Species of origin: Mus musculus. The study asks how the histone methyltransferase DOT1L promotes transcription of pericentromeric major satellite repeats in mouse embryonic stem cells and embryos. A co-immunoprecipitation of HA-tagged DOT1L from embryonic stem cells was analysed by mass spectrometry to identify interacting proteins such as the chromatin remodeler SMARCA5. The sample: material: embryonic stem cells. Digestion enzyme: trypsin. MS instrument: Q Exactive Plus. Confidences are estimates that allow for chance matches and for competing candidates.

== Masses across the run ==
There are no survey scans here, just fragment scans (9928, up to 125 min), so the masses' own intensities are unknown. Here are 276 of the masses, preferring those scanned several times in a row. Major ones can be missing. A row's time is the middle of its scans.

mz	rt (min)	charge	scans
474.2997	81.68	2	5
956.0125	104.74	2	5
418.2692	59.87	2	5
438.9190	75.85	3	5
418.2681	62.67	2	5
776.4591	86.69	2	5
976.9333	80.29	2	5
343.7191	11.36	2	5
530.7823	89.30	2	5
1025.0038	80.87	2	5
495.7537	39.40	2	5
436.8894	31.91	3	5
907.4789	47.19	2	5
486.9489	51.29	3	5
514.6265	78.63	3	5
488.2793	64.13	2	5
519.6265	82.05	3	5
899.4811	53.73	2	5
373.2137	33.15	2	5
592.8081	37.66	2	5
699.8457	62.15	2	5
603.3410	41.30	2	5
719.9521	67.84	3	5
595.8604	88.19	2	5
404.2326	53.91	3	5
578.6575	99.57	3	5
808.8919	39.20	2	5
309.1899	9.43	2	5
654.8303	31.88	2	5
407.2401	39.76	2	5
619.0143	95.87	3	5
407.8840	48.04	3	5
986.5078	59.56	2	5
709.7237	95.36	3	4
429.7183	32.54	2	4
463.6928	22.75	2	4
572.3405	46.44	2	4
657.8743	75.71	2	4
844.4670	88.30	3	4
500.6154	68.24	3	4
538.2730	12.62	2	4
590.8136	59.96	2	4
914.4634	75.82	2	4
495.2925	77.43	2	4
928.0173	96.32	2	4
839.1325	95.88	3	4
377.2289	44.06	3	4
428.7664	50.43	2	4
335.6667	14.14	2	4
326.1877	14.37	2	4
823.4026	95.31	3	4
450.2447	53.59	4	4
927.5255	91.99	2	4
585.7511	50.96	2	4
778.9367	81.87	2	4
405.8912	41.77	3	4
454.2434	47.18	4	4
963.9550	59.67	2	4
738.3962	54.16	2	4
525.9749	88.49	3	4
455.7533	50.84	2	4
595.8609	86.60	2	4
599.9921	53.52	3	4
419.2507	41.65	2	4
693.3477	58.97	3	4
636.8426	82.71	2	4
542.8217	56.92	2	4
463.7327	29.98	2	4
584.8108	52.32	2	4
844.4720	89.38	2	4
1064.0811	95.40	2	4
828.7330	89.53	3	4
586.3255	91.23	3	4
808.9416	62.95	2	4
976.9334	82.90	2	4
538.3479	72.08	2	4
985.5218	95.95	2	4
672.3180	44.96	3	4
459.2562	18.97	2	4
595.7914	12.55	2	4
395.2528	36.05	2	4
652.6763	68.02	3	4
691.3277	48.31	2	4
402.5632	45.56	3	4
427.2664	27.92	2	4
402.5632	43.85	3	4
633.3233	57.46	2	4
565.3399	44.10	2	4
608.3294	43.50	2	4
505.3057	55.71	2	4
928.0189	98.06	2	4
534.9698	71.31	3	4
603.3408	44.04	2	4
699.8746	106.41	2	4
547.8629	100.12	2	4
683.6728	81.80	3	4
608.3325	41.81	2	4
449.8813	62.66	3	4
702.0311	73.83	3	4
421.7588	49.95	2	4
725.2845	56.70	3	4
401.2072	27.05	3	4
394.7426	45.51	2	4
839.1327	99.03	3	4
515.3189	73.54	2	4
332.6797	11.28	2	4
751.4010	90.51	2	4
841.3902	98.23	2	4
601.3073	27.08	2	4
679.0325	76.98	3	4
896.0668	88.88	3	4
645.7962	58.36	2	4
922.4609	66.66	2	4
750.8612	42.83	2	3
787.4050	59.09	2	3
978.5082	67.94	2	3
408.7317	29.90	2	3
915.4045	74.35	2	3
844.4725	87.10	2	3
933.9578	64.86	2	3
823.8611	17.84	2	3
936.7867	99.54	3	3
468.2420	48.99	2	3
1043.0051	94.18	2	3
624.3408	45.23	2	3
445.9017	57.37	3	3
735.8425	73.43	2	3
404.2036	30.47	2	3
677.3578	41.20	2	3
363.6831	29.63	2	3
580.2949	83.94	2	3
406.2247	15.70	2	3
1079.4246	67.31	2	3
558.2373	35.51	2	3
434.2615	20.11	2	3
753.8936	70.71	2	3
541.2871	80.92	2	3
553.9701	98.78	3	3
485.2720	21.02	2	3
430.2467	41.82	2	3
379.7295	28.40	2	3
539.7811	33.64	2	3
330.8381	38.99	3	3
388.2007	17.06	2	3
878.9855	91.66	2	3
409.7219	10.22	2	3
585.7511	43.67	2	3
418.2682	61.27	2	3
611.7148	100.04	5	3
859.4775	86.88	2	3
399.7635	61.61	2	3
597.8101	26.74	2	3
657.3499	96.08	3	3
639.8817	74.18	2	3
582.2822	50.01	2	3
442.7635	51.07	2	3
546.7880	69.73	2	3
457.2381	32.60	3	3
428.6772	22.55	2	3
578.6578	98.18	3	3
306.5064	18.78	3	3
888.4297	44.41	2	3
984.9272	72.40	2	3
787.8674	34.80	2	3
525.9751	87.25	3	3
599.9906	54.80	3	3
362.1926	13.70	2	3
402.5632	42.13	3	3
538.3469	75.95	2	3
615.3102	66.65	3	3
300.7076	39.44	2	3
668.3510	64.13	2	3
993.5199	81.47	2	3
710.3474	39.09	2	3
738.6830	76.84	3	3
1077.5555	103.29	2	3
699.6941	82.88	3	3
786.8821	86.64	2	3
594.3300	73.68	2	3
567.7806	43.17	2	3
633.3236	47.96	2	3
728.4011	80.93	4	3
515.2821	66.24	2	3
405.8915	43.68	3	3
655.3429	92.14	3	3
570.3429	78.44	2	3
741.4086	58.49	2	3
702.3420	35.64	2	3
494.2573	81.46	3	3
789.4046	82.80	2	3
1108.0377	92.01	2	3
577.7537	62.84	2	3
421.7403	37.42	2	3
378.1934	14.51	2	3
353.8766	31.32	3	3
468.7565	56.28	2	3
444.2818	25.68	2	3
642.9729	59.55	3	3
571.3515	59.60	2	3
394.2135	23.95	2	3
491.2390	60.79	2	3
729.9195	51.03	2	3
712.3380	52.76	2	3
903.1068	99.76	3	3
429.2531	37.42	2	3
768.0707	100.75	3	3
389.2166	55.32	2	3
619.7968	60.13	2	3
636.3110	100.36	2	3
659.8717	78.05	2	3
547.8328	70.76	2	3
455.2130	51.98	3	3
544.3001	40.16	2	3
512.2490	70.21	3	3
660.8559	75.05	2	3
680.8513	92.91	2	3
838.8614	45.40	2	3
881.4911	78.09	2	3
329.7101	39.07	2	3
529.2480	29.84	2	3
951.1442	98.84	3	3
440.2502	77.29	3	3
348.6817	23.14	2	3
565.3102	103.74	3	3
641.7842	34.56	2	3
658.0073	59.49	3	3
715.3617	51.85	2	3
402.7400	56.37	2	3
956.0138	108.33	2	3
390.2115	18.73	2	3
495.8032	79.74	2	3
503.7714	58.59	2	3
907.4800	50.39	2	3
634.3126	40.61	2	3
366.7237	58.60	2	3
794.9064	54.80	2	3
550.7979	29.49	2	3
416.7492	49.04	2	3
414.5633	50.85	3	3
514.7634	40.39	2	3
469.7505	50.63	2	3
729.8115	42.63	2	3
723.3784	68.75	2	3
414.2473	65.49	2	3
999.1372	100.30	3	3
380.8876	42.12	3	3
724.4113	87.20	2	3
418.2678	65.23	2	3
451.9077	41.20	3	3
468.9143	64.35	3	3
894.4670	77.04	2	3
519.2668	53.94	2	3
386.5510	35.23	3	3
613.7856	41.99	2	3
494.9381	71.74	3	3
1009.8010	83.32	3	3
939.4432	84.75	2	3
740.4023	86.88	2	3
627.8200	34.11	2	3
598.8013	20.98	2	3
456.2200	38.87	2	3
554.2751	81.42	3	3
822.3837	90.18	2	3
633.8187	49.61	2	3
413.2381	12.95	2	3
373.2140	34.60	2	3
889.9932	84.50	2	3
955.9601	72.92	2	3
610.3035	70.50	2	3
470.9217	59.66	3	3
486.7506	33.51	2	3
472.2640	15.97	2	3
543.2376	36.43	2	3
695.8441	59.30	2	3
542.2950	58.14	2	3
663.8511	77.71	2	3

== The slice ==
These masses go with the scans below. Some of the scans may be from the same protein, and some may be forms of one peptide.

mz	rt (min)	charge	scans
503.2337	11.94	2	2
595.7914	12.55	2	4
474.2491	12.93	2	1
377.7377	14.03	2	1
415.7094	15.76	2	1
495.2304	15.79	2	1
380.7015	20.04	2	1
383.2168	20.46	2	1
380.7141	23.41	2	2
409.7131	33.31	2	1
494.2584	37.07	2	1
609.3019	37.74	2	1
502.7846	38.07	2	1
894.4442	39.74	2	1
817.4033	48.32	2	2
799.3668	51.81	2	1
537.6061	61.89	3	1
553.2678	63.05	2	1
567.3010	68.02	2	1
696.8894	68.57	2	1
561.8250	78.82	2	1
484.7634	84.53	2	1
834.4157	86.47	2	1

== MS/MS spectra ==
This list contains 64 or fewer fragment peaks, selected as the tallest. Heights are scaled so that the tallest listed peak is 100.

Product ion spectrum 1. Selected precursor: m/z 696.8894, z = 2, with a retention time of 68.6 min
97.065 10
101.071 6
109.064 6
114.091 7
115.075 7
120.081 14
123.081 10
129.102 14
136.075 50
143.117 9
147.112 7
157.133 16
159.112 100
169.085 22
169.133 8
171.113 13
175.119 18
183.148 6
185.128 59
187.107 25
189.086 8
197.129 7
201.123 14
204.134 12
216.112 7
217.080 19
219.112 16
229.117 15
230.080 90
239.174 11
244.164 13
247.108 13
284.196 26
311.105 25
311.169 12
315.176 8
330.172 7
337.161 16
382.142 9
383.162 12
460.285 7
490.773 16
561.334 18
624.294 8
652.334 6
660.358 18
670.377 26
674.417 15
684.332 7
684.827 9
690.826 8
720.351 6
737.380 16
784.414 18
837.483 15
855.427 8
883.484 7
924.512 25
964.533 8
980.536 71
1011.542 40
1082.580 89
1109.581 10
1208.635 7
Fragment ions: 147.112: y1, 244.164: y2, 670.377: y6, 784.414: y7, 883.484: y8, 980.536: y9, 490.773: y9++, 1109.581: y10, 1208.635: y11, 185.128: b2, 284.196: b3, 129.102: y1-H2O, 157.133: a2, 311.169: PVN internal, 624.294: PVNPSE internal
Possible peptides:
- IAVEPVNPSELPK - 99%
Probably mixed in: YM(+15.99)ASSYLTLTAR/2 at m/z 696.84, with 175.119: y1, 311.105: b2, 382.142: b3, 460.285: y4, 561.334: y5, 674.417: y6, 837.483: y7, 924.512: y8, 1011.542: y9, 1082.580: y10

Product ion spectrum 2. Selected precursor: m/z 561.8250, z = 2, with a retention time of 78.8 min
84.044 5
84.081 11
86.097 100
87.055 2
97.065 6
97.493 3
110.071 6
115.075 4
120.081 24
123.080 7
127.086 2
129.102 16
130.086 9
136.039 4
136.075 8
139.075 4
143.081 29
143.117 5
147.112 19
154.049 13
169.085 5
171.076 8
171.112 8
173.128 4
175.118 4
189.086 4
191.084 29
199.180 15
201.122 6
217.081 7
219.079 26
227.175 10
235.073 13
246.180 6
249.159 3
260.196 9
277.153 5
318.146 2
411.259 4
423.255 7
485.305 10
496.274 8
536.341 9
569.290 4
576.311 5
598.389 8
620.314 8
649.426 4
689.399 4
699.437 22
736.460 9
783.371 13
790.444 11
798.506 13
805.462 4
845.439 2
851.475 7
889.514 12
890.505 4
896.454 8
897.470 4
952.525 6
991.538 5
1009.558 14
Fragment ions: 147.112: y1, 260.196: y2, 423.255: y3, 536.341: y4, 649.426: y5, 736.460: y6, 851.475: y7, 952.525: y8, 1009.558: y9, 171.112: b2, 129.102: y1-H2O, 130.086: y1-NH3, 991.538: y9-H2O, 496.274: y9-H2O++, 569.290: b6-H2O, 845.439: b8-H2O, 143.117: a2, 84.081: imm(K-NH3), 86.097: imm(L/I), 136.075: imm(Y)
Possible peptides:
- LGTDSILYLK - 99%

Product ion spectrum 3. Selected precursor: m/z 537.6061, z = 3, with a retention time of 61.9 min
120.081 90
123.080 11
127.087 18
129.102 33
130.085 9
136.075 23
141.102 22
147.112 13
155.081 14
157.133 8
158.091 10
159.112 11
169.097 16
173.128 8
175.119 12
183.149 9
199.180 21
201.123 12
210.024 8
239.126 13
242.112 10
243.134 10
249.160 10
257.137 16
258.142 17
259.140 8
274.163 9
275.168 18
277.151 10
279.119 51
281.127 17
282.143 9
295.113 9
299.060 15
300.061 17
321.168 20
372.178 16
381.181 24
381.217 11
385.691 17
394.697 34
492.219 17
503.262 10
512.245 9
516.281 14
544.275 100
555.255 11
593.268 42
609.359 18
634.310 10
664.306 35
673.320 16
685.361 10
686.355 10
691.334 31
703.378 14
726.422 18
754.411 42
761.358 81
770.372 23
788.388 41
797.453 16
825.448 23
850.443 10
Fragment ions: 147.112: y1, 275.168: y2, 492.219: y4, 593.268: y5, 664.306: y6, 761.358: y7, 381.181: y7++, 503.262: b4, 703.378: b6, 850.443: b7, 129.102: y1-H2O, 130.085: y1-NH3, 258.142: y2-NH3, 372.178: y7-H2O++, 685.361: b6-H2O, 686.355: b6-NH3, 120.081: imm(F)
Possible peptides:
- M(+15.99)KLNISFPATGC(+57.02)QK - 99%

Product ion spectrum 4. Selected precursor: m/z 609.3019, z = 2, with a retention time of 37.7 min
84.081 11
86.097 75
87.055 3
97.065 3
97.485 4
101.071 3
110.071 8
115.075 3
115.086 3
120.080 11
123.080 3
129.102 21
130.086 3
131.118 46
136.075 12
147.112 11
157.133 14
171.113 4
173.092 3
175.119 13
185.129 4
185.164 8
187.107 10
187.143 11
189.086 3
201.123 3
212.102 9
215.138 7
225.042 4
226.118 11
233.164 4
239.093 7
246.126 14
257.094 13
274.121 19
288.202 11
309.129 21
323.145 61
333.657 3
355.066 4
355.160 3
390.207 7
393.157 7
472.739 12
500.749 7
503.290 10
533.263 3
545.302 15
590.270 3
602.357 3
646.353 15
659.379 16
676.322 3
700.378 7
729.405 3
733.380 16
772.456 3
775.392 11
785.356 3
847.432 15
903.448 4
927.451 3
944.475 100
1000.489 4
Fragment ions: 175.119: y1, 288.202: y2, 545.302: y5, 646.353: y6, 733.380: y7, 944.475: y9, 472.739: y9++, 274.121: b2, 927.451: y9-NH3, 246.126: a2, 189.086: ST internal, 212.102: PN internal, 86.097: imm(L/I), 87.055: imm(N)
Possible peptides:
- LC(+57.02)PNSTGAEIR - 99%

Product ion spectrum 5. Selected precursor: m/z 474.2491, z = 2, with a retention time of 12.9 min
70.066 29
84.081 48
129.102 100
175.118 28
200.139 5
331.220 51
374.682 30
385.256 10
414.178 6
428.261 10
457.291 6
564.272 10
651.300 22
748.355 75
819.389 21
Fragment ions: 175.118: y1, 564.272: y5, 651.300: y6, 748.355: y7, 374.682: y7++, 819.389: y8, 200.139: b2, 70.066: imm(P), 84.081: imm(K-NH3)
Possible peptides:
- KAPSSSSQR - 99%

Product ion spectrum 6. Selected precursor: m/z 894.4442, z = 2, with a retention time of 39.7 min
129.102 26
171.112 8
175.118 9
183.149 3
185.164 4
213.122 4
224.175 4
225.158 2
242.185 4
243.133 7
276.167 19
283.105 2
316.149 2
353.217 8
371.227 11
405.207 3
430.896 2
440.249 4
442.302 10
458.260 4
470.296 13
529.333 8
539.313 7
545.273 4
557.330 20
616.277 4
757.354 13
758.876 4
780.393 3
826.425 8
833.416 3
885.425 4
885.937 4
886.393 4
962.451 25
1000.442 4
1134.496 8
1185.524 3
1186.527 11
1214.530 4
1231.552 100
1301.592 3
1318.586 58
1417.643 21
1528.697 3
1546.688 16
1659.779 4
Fragment ions: 175.118: y1, 276.167: y2, 405.207: y3, 833.416: y7, 962.451: y8, 1134.496: y10, 1231.552: y11, 616.277: y11++, 1318.586: y12, 1417.643: y13, 1546.688: y14, 1659.779: y15, 242.185: b2, 371.227: b3, 470.296: b4, 557.330: b5, 826.425: b8, 1214.530: y11-NH3, 1528.697: y14-H2O, 224.175: b2-H2O, 225.158: b2-NH3, 353.217: b3-H2O, 539.313: b5-H2O, 442.302: a4, 529.333: a5, 885.425: precursor-H2O++, 885.937: precursor-NH3++, 243.133: LE internal, 316.149: EVS internal
Possible peptides:
- KLEVSPGDEQSNVETR - 99%

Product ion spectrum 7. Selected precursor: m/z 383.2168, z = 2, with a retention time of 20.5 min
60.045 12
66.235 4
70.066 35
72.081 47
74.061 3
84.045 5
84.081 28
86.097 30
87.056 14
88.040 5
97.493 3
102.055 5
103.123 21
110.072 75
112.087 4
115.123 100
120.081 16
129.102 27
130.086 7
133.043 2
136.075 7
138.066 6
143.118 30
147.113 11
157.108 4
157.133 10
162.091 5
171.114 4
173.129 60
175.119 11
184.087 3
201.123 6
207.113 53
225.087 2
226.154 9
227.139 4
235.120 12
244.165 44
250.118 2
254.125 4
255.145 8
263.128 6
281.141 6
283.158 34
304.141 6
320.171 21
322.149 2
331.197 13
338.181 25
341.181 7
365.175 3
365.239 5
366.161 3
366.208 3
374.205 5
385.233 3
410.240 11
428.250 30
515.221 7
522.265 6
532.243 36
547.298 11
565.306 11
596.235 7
Fragment ions: 147.113: y1, 244.165: y2, 331.197: y3, 428.250: y4, 565.306: y5, 283.158: y5++, 201.123: b2, 338.181: b3, 522.265: b5, 129.102: y1-H2O, 130.086: y1-NH3, 226.154: y2-H2O, 227.139: y2-NH3, 410.240: y4-H2O, 547.298: y5-H2O, 320.171: b3-H2O, 60.045: a1, 173.129: a2, 374.205: precursor-H2O++, 235.120: HP internal, 304.141: HPS-H2O internal, 322.149: HPS internal, 70.066: imm(P), 84.081: imm(K-NH3), 86.097: imm(L/I), 110.072: imm(H)
Possible peptides:
- SLHPSPK - 99%

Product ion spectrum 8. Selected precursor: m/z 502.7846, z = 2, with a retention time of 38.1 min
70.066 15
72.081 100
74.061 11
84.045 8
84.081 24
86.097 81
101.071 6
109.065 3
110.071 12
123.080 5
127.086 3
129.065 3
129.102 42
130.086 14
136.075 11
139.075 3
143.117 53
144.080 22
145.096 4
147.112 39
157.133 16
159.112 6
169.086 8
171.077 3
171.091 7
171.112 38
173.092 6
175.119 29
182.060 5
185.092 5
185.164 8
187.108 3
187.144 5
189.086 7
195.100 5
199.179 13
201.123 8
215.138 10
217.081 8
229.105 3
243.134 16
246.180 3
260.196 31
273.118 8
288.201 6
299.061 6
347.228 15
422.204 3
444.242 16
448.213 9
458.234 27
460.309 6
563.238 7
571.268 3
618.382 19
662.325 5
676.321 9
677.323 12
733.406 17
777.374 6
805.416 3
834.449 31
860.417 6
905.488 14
Fragment ions: 147.112: y1, 246.180: y2, 347.228: y3, 460.309: y4, 618.382: y6, 733.406: y7, 834.449: y8, 905.488: y9, 171.112: b2, 129.102: y1-H2O, 130.086: y1-NH3, 444.242: y9-H2O++, 143.117: a2, 145.096: AT-CO internal, 173.092: AT internal, 187.144: TI-CO internal, 189.086: TD-CO internal, 201.123: TV internal, 215.138: TI internal, 217.081: TD internal, 72.081: imm(V), 74.061: imm(T), 84.081: imm(K-NH3), 86.097: imm(L/I)
Possible peptides:
- VATDGTITVK - 99%

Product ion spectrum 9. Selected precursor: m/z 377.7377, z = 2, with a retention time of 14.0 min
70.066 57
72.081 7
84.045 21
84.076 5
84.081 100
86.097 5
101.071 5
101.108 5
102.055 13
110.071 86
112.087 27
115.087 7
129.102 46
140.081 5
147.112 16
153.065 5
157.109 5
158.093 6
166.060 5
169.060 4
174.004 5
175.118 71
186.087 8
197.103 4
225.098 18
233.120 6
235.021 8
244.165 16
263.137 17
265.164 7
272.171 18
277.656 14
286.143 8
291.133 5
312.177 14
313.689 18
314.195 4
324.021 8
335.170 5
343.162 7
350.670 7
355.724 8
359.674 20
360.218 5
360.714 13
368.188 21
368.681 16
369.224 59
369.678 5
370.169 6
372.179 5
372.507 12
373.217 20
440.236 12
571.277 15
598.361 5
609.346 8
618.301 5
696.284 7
Fragment ions: 175.118: y1, 272.171: y2, 598.361: y6, 157.109: y1-H2O, 158.093: y1-NH3, 369.224: precursor-NH3++, 70.066: imm(P), 86.097: imm(L/I), 112.087: imm(R-NH3)
Possible peptides:
- RALAAPR - 25%

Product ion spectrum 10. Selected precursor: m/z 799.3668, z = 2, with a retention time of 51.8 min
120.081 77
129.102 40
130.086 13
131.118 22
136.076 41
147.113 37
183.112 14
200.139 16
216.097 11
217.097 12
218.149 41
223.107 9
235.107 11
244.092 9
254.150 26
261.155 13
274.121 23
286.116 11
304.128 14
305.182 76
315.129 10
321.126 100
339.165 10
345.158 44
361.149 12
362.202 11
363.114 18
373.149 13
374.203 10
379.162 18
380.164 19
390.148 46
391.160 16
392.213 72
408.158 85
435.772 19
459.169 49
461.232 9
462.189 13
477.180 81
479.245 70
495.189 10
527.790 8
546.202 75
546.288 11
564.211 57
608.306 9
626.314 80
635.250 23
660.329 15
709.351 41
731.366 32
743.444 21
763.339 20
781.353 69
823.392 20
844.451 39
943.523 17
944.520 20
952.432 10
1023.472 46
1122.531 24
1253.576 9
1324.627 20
Fragment ions: 147.113: y1, 362.202: y3, 709.351: y6, 823.392: y7, 952.432: y8, 1023.472: y9, 1122.531: y10, 1253.576: y11, 1324.627: y12, 274.121: b2, 345.158: b3, 129.102: y1-H2O, 130.086: y1-NH3, 136.076: imm(Y)
Possible peptides:
- LC(+57.02)AMVAENPSYNTK - 90%

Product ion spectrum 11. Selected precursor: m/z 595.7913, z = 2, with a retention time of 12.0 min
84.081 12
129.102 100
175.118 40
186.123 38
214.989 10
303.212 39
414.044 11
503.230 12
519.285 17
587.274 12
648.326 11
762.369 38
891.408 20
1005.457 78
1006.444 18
Fragment ions: 175.118: y1, 303.212: y2, 519.285: y4, 648.326: y5, 762.369: y6, 891.408: y7, 1005.457: y8, 503.230: y8++, 186.123: b2, 587.274: precursor-NH3++, 84.081: imm(K-NH3)
Possible peptides:
- GKNENESEKR - 99%

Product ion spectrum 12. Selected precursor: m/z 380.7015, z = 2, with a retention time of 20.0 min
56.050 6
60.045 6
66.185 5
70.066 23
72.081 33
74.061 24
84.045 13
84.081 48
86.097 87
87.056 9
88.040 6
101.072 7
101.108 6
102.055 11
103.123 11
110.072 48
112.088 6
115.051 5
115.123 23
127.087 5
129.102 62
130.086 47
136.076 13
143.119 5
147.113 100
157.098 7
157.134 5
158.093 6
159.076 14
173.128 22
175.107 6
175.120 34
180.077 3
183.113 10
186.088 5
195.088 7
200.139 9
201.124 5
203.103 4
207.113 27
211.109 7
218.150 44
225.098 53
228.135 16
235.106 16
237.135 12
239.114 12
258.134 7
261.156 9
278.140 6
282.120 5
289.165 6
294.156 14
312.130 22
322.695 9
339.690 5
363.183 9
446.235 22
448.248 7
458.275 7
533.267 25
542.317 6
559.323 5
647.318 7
Fragment ions: 175.120: y1, 446.235: y4, 533.267: y5, 647.318: y6, 228.135: b2, 158.093: y1-NH3, 258.134: y5-H2O++, 211.109: b2-NH3, 200.139: a2, 60.045: imm(S), 70.066: imm(P), 86.097: imm(L/I), 87.056: imm(N), 112.088: imm(R-NH3)
Possible peptides:
- LNSPSSR - 95%

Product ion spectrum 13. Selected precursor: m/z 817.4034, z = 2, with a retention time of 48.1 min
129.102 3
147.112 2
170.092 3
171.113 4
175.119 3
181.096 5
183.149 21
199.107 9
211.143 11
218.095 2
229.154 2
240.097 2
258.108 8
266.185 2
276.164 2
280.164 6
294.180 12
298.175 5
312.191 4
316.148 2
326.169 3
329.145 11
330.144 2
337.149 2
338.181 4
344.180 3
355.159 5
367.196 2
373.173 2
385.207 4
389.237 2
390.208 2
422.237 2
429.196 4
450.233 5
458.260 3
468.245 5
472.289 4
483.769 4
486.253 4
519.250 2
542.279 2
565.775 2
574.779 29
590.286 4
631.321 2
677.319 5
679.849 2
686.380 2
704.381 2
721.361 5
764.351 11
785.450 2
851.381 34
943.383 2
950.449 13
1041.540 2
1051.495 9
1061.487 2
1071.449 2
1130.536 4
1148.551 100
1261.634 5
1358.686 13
Fragment ions: 175.119: y1, 276.164: y2, 390.208: y3, 519.250: y4, 590.286: y5, 677.319: y6, 764.351: y7, 851.381: y8, 950.449: y9, 1051.495: y10, 1148.551: y11, 574.779: y11++, 1261.634: y12, 631.321: y12++, 1358.686: y13, 679.849: y13++, 373.173: b4, 486.253: b5, 1130.536: y11-H2O, 565.775: y11-H2O++, 721.361: y14-H2O++, 258.108: b3-H2O, 355.159: b4-H2O, 468.245: b5-H2O, 458.260: a5, 171.113: TP-CO internal, 181.096: TP-H2O internal, 183.149: PL-CO internal, 199.107: TP internal, 211.143: PL internal, 280.164: PTV-H2O internal, 294.180: TPL-H2O internal, 298.175: PTV internal, 312.191: TPL internal, 385.207: PTVS internal
Possible peptides:
- SSTPLPTVSSSAENTR - 99%

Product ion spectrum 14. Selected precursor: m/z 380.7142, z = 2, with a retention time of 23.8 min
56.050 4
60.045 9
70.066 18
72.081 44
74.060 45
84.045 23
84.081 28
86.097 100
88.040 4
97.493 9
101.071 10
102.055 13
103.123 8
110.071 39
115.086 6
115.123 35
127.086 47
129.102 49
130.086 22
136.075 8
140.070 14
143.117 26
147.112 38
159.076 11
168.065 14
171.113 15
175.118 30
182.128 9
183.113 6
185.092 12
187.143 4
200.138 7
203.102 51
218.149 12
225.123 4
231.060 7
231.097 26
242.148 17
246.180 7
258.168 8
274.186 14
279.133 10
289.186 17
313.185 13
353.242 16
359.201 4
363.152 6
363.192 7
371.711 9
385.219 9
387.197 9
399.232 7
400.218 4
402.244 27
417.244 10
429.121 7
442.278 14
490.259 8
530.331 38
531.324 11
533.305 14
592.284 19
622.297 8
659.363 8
Fragment ions: 147.112: y1, 218.149: y2, 289.186: y3, 417.244: y4, 530.331: y5, 659.363: y6, 231.097: b2, 129.102: y1-H2O, 130.086: y1-NH3, 200.138: y2-H2O, 399.232: y4-H2O, 400.218: y4-NH3, 74.060: a1, 203.102: a2, 313.185: LQA internal, 84.045: imm(E-H2O), 84.081: imm(K-NH3), 86.097: imm(L/I), 101.071: imm(Q), 102.055: imm(E)
Possible peptides:
- TELQAAK - 99%

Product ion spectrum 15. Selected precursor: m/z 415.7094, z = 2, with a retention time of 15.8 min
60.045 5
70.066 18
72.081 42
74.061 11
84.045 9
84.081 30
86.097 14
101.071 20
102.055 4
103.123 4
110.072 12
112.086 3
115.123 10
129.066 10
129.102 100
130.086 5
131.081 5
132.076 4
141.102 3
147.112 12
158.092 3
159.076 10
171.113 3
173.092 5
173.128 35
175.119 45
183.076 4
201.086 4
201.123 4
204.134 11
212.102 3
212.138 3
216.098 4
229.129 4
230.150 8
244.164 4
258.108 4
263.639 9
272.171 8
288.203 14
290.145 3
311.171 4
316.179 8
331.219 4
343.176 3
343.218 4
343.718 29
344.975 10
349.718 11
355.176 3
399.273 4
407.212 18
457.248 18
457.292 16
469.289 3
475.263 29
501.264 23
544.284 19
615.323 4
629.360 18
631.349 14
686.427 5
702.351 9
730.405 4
Fragment ions: 175.119: y1, 457.248: y4, 229.129: y4++, 544.284: y5, 615.323: y6, 702.351: y7, 129.066: b2, 216.098: b3, 158.092: y1-NH3, 343.176: y3-NH3, 263.639: y5-H2O++, 101.071: a2, 60.045: imm(S), 70.066: imm(P), 84.045: imm(Q-NH3), 112.086: imm(R-NH3)
Possible peptides:
- GASASPQGR - 98%

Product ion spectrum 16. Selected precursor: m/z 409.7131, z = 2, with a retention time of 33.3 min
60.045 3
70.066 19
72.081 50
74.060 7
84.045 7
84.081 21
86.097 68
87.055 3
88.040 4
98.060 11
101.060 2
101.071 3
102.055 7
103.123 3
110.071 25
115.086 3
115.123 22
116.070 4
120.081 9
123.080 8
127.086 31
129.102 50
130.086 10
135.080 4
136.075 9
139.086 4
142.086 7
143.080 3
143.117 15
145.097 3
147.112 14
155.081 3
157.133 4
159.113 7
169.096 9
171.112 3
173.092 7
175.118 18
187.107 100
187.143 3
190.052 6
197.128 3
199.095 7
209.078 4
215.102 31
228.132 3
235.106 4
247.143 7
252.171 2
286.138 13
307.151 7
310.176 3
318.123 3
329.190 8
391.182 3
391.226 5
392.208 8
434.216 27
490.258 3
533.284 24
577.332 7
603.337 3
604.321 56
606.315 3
Fragment ions: 175.118: y1, 434.216: y3, 533.284: y4, 604.321: y5, 215.102: b2, 286.138: b3, 318.123: y2-NH3, 88.040: a1, 187.107: a2, 72.081: imm(V)
Possible peptides:
- DVAVVC(+57.02)R - 95%

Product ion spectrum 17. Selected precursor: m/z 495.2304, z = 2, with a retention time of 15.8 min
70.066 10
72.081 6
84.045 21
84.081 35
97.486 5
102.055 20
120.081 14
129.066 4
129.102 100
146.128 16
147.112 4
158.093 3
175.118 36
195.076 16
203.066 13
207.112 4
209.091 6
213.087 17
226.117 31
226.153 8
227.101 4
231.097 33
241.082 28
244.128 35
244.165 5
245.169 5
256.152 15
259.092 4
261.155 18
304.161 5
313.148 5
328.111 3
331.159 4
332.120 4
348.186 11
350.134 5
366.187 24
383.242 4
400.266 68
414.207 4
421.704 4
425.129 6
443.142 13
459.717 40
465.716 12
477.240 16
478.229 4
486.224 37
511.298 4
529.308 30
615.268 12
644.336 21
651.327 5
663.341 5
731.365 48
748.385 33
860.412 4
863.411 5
Fragment ions: 175.118: y1, 400.266: y3, 529.308: y4, 644.336: y5, 731.365: y6, 366.187: y6++, 860.412: y7, 259.092: b2, 158.093: y1-NH3, 383.242: y3-NH3, 511.298: y4-H2O, 256.152: y4-H2O++, 421.704: y7-H2O++, 241.082: b2-H2O, 328.111: b3-H2O, 443.142: b4-H2O, 102.055: a1, 231.097: a2, 486.224: precursor-H2O++, 203.066: SD internal, 209.091: EP-H2O internal, 226.153: PK internal, 227.101: EP internal, 70.066: imm(P), 84.045: imm(E-H2O), 84.081: imm(K-NH3)
Possible peptides:
- EESDEPKR - 99%

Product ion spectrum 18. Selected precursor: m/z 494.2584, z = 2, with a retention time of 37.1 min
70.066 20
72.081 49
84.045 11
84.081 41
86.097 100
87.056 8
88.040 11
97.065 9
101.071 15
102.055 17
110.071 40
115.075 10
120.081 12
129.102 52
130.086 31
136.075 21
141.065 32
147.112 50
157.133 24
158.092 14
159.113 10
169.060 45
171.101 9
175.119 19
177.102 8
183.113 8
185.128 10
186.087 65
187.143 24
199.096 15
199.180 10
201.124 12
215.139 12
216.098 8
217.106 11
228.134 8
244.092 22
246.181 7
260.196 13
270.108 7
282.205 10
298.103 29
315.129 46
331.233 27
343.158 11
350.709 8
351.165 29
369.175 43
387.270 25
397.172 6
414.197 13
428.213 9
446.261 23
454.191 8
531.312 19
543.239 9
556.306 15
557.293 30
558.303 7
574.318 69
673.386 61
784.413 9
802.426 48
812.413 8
Fragment ions: 147.112: y1, 260.196: y2, 331.233: y3, 574.318: y5, 673.386: y6, 802.426: y7, 186.087: b2, 315.129: b3, 414.197: b4, 129.102: y1-H2O, 130.086: y1-NH3, 556.306: y5-H2O, 557.293: y5-NH3, 784.413: y7-H2O, 169.060: b2-NH3, 298.103: b3-NH3, 397.172: b4-NH3, 158.092: a2, 157.133: AL-CO internal, 185.128: AL internal, 216.098: NE-CO internal, 244.092: NE internal, 343.158: EVN internal, 428.213: NEAL internal, 72.081: imm(V), 84.045: imm(E-H2O), 84.081: imm(K-NH3), 86.097: imm(L/I), 87.056: imm(N), 101.071: imm(Q), 102.055: imm(E)
Possible peptides:
- GQEVNEALK - 60%
- GEQVNEALK - 10%

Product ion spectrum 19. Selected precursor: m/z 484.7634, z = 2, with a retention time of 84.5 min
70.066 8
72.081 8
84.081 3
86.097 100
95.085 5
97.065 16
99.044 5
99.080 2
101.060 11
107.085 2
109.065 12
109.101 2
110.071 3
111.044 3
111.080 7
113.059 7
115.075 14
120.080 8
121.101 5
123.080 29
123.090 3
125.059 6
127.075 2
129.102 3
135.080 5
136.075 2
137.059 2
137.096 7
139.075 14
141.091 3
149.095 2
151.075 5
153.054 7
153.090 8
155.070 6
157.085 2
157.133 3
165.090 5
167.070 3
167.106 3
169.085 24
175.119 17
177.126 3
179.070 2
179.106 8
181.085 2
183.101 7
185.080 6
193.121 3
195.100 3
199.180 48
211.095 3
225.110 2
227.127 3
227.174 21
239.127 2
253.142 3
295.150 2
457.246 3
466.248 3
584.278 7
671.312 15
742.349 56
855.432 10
Fragment ions: 175.119: y1, 584.278: y4, 671.312: y5, 742.349: y6, 855.432: y7, 227.174: b2, 199.180: a2, 86.097: imm(L/I), 120.080: imm(F)
Possible peptides:
- LLASFFDR - 99%

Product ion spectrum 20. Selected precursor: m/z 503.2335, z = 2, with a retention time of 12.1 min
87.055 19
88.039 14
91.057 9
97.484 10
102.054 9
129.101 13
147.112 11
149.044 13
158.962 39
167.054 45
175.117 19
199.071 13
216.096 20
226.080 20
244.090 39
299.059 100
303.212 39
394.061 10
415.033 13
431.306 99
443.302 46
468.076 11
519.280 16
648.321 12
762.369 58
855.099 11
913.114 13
Against scan 11, the neutral mass is about 185.12 Da lighter. The peaks in common include that scan's y1, y2, y4, y5 and y6.
Fragment ions: 175.117: y1, 303.212: y2, 519.280: y4, 648.321: y5, 762.369: y6, 244.090: b2, 226.080: b2-H2O, 87.055: a1, 216.096: a2, 102.054: imm(E)
Possible peptides:
- NENESEKR - 99%

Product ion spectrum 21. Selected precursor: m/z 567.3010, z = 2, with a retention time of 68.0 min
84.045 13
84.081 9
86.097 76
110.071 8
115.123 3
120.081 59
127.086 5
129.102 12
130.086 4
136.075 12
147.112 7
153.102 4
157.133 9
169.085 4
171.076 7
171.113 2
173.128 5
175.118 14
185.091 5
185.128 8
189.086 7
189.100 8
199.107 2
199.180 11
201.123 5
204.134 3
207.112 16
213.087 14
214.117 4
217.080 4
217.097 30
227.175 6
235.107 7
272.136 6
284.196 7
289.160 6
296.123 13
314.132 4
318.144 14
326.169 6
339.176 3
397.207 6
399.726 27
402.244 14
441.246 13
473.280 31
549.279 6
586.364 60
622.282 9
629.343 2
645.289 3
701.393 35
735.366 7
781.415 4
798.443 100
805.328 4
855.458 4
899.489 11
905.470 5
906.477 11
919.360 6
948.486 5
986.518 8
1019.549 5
Fragment ions: 175.118: y1, 289.160: y2, 402.244: y3, 473.280: y4, 586.364: y5, 701.393: y6, 798.443: y7, 399.726: y7++, 899.489: y8, 986.518: y9, 235.107: b2, 272.136: y2-NH3, 781.415: y7-NH3, 441.246: y8-H2O++, 217.097: b2-H2O, 318.144: b3-H2O, 207.112: a2, 157.133: LA-CO internal, 171.076: ST-H2O internal, 171.113: TP-CO internal, 185.091: PD-CO internal, 185.128: LA internal, 189.086: ST internal, 199.107: TP internal, 213.087: PD internal, 296.123: TPD-H2O internal, 314.132: TPD internal, 326.169: PDL internal, 397.207: PDLA internal, 86.097: imm(L/I), 120.081: imm(F)
Possible peptides:
- FSTPDLALNR - 99%

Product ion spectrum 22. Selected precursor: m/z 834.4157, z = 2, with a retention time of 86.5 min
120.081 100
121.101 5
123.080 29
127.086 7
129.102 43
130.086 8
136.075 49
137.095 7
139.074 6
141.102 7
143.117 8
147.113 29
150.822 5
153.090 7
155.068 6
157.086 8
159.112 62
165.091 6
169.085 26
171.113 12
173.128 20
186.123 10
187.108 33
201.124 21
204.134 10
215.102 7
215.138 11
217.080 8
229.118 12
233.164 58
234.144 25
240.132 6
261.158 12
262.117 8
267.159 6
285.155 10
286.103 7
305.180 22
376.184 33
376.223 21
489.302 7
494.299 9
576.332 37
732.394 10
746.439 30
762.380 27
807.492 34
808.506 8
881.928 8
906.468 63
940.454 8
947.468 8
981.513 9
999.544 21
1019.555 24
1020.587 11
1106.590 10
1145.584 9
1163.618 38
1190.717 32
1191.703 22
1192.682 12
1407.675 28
Fragment ions: 147.113: y1, 234.144: y2, 305.180: y3, 376.223: y4, 489.302: y5, 576.332: y6, 746.439: y8, 906.468: y9, 1019.555: y10, 1106.590: y11, 1163.618: y12, 1407.675: y14, 261.158: b2, 376.184: b3, 762.380: b7, 129.102: y1-H2O, 130.086: y1-NH3, 1145.584: y12-H2O, 233.164: a2, 143.117: GL-CO internal, 171.113: GL internal, 173.128: SL-CO internal, 201.124: SL internal, 229.118: LD internal, 120.081: imm(F)
Possible peptides:
- FLDEGSLC(+57.02)GLSIAASK - 99%

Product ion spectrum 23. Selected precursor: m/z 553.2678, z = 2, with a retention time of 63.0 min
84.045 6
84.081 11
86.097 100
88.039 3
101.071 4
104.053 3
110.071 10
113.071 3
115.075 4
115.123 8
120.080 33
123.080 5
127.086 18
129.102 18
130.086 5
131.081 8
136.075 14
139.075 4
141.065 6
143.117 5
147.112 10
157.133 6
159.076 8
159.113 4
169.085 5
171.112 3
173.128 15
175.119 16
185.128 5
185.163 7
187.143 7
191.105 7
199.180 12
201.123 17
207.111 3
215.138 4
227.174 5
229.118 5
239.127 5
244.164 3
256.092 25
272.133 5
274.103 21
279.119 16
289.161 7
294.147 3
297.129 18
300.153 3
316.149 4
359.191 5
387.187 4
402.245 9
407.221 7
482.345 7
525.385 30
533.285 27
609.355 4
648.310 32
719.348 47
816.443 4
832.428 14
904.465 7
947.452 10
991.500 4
Fragment ions: 175.119: y1, 289.161: y2, 402.245: y3, 533.285: y4, 648.310: y5, 719.348: y6, 832.428: y7, 947.452: y8, 159.076: b2, 274.103: b3, 387.187: b4, 272.133: y2-NH3, 316.149: y5-NH3++, 141.065: b2-H2O, 256.092: b3-H2O, 131.081: a2, 359.191: a4, 157.133: LA-CO internal, 185.128: LA internal, 201.123: DL-CO internal, 229.118: DL internal, 300.153: DLA internal, 86.097: imm(L/I), 88.039: imm(D), 104.053: imm(M)
Possible peptides:
- ASDLADMINR - 99%

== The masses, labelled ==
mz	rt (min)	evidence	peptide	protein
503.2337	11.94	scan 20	NENESEKR	Eif1ax (or a close relative)
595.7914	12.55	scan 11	GKNENESEKR	Eif1ax (or a close relative)
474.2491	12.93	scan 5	KAPSSSSQR	Eftud2
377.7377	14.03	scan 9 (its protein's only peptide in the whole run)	RALAAPR (only a guess)	Sh3bp2, if the peptide is right (rests on one peptide)
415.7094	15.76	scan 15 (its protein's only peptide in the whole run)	GASASPQGR	Srrm1 (rests on one peptide)
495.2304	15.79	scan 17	EESDEPKR	Gnl3
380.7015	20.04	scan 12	LNSPSSR	Lig3
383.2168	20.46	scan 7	SLHPSPK	Cd5l
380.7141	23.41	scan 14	TELQAAK	Tmpo
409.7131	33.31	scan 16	DVAVVC(+57.02)R	Cd5l
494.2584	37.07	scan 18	GQEVNEALK (uncertain)	-
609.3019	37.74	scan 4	LC(+57.02)PNSTGAEIR	Psmc2
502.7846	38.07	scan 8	VATDGTITVK	Cdh1
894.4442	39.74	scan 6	KLEVSPGDEQSNVETR	Gnl3
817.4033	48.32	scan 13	SSTPLPTVSSSAENTR	Tmpo
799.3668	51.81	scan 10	LC(+57.02)AMVAENPSYNTK	Lig3
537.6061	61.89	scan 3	M(+15.99)KLNISFPATGC(+57.02)QK	Rps6
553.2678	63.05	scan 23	ASDLADMINR	Lig3
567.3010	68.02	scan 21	FSTPDLALNR	Nacc1
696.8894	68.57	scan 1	IAVEPVNPSELPK	Eftud2
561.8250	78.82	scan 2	LGTDSILYLK	Sall4
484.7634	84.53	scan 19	LLASFFDR	Nacc1
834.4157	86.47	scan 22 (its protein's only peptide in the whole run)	FLDEGSLC(+57.02)GLSIAASK	Utp18 (rests on one peptide)

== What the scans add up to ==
- Scans 1 and 5: 2 peptides of 116 kDa U5 small nuclear ribonucleoprotein component (Eftud2, O08810). These scans cover residues 358-366 and 589-601 of its 971 residues.
- Scans 6 and 17: 2 peptides of Guanine nucleotide-binding protein-like 3 (Gnl3, Q8CI11). These scans cover residues 91-114 of its 538 residues.
- Scans 7 and 16: 2 peptides of CD5 antigen-like (Cd5l, Q9QWK4). These scans cover residues 60-66 and 292-298 of its 352 residues.
- Scans 10, 12 and 23: 3 peptides of DNA ligase 3 (Lig3, P97386). These scans cover residues 271-284, 644-653 and 890-896 of its 1015 residues.
- Scans 11 and 20: 2 peptides of Eukaryotic translation initiation factor 1A, X-chromosomal (Eif1ax, Q8BMJ3). These scans cover residues 15-24 of its 144 residues. Each could also come from a close relative.
- Scans 13 and 14: 2 peptides of Lamina-associated polypeptide 2, isoforms alpha/zeta (Tmpo, Q61033). These scans cover residues 157-172 and 234-240 of its 693 residues.
- Scans 19 and 21: 2 peptides of Nucleus accumbens-associated protein 1 (Nacc1, Q7TSZ8). These scans cover residues 207-216 and 388-395 of its 514 residues.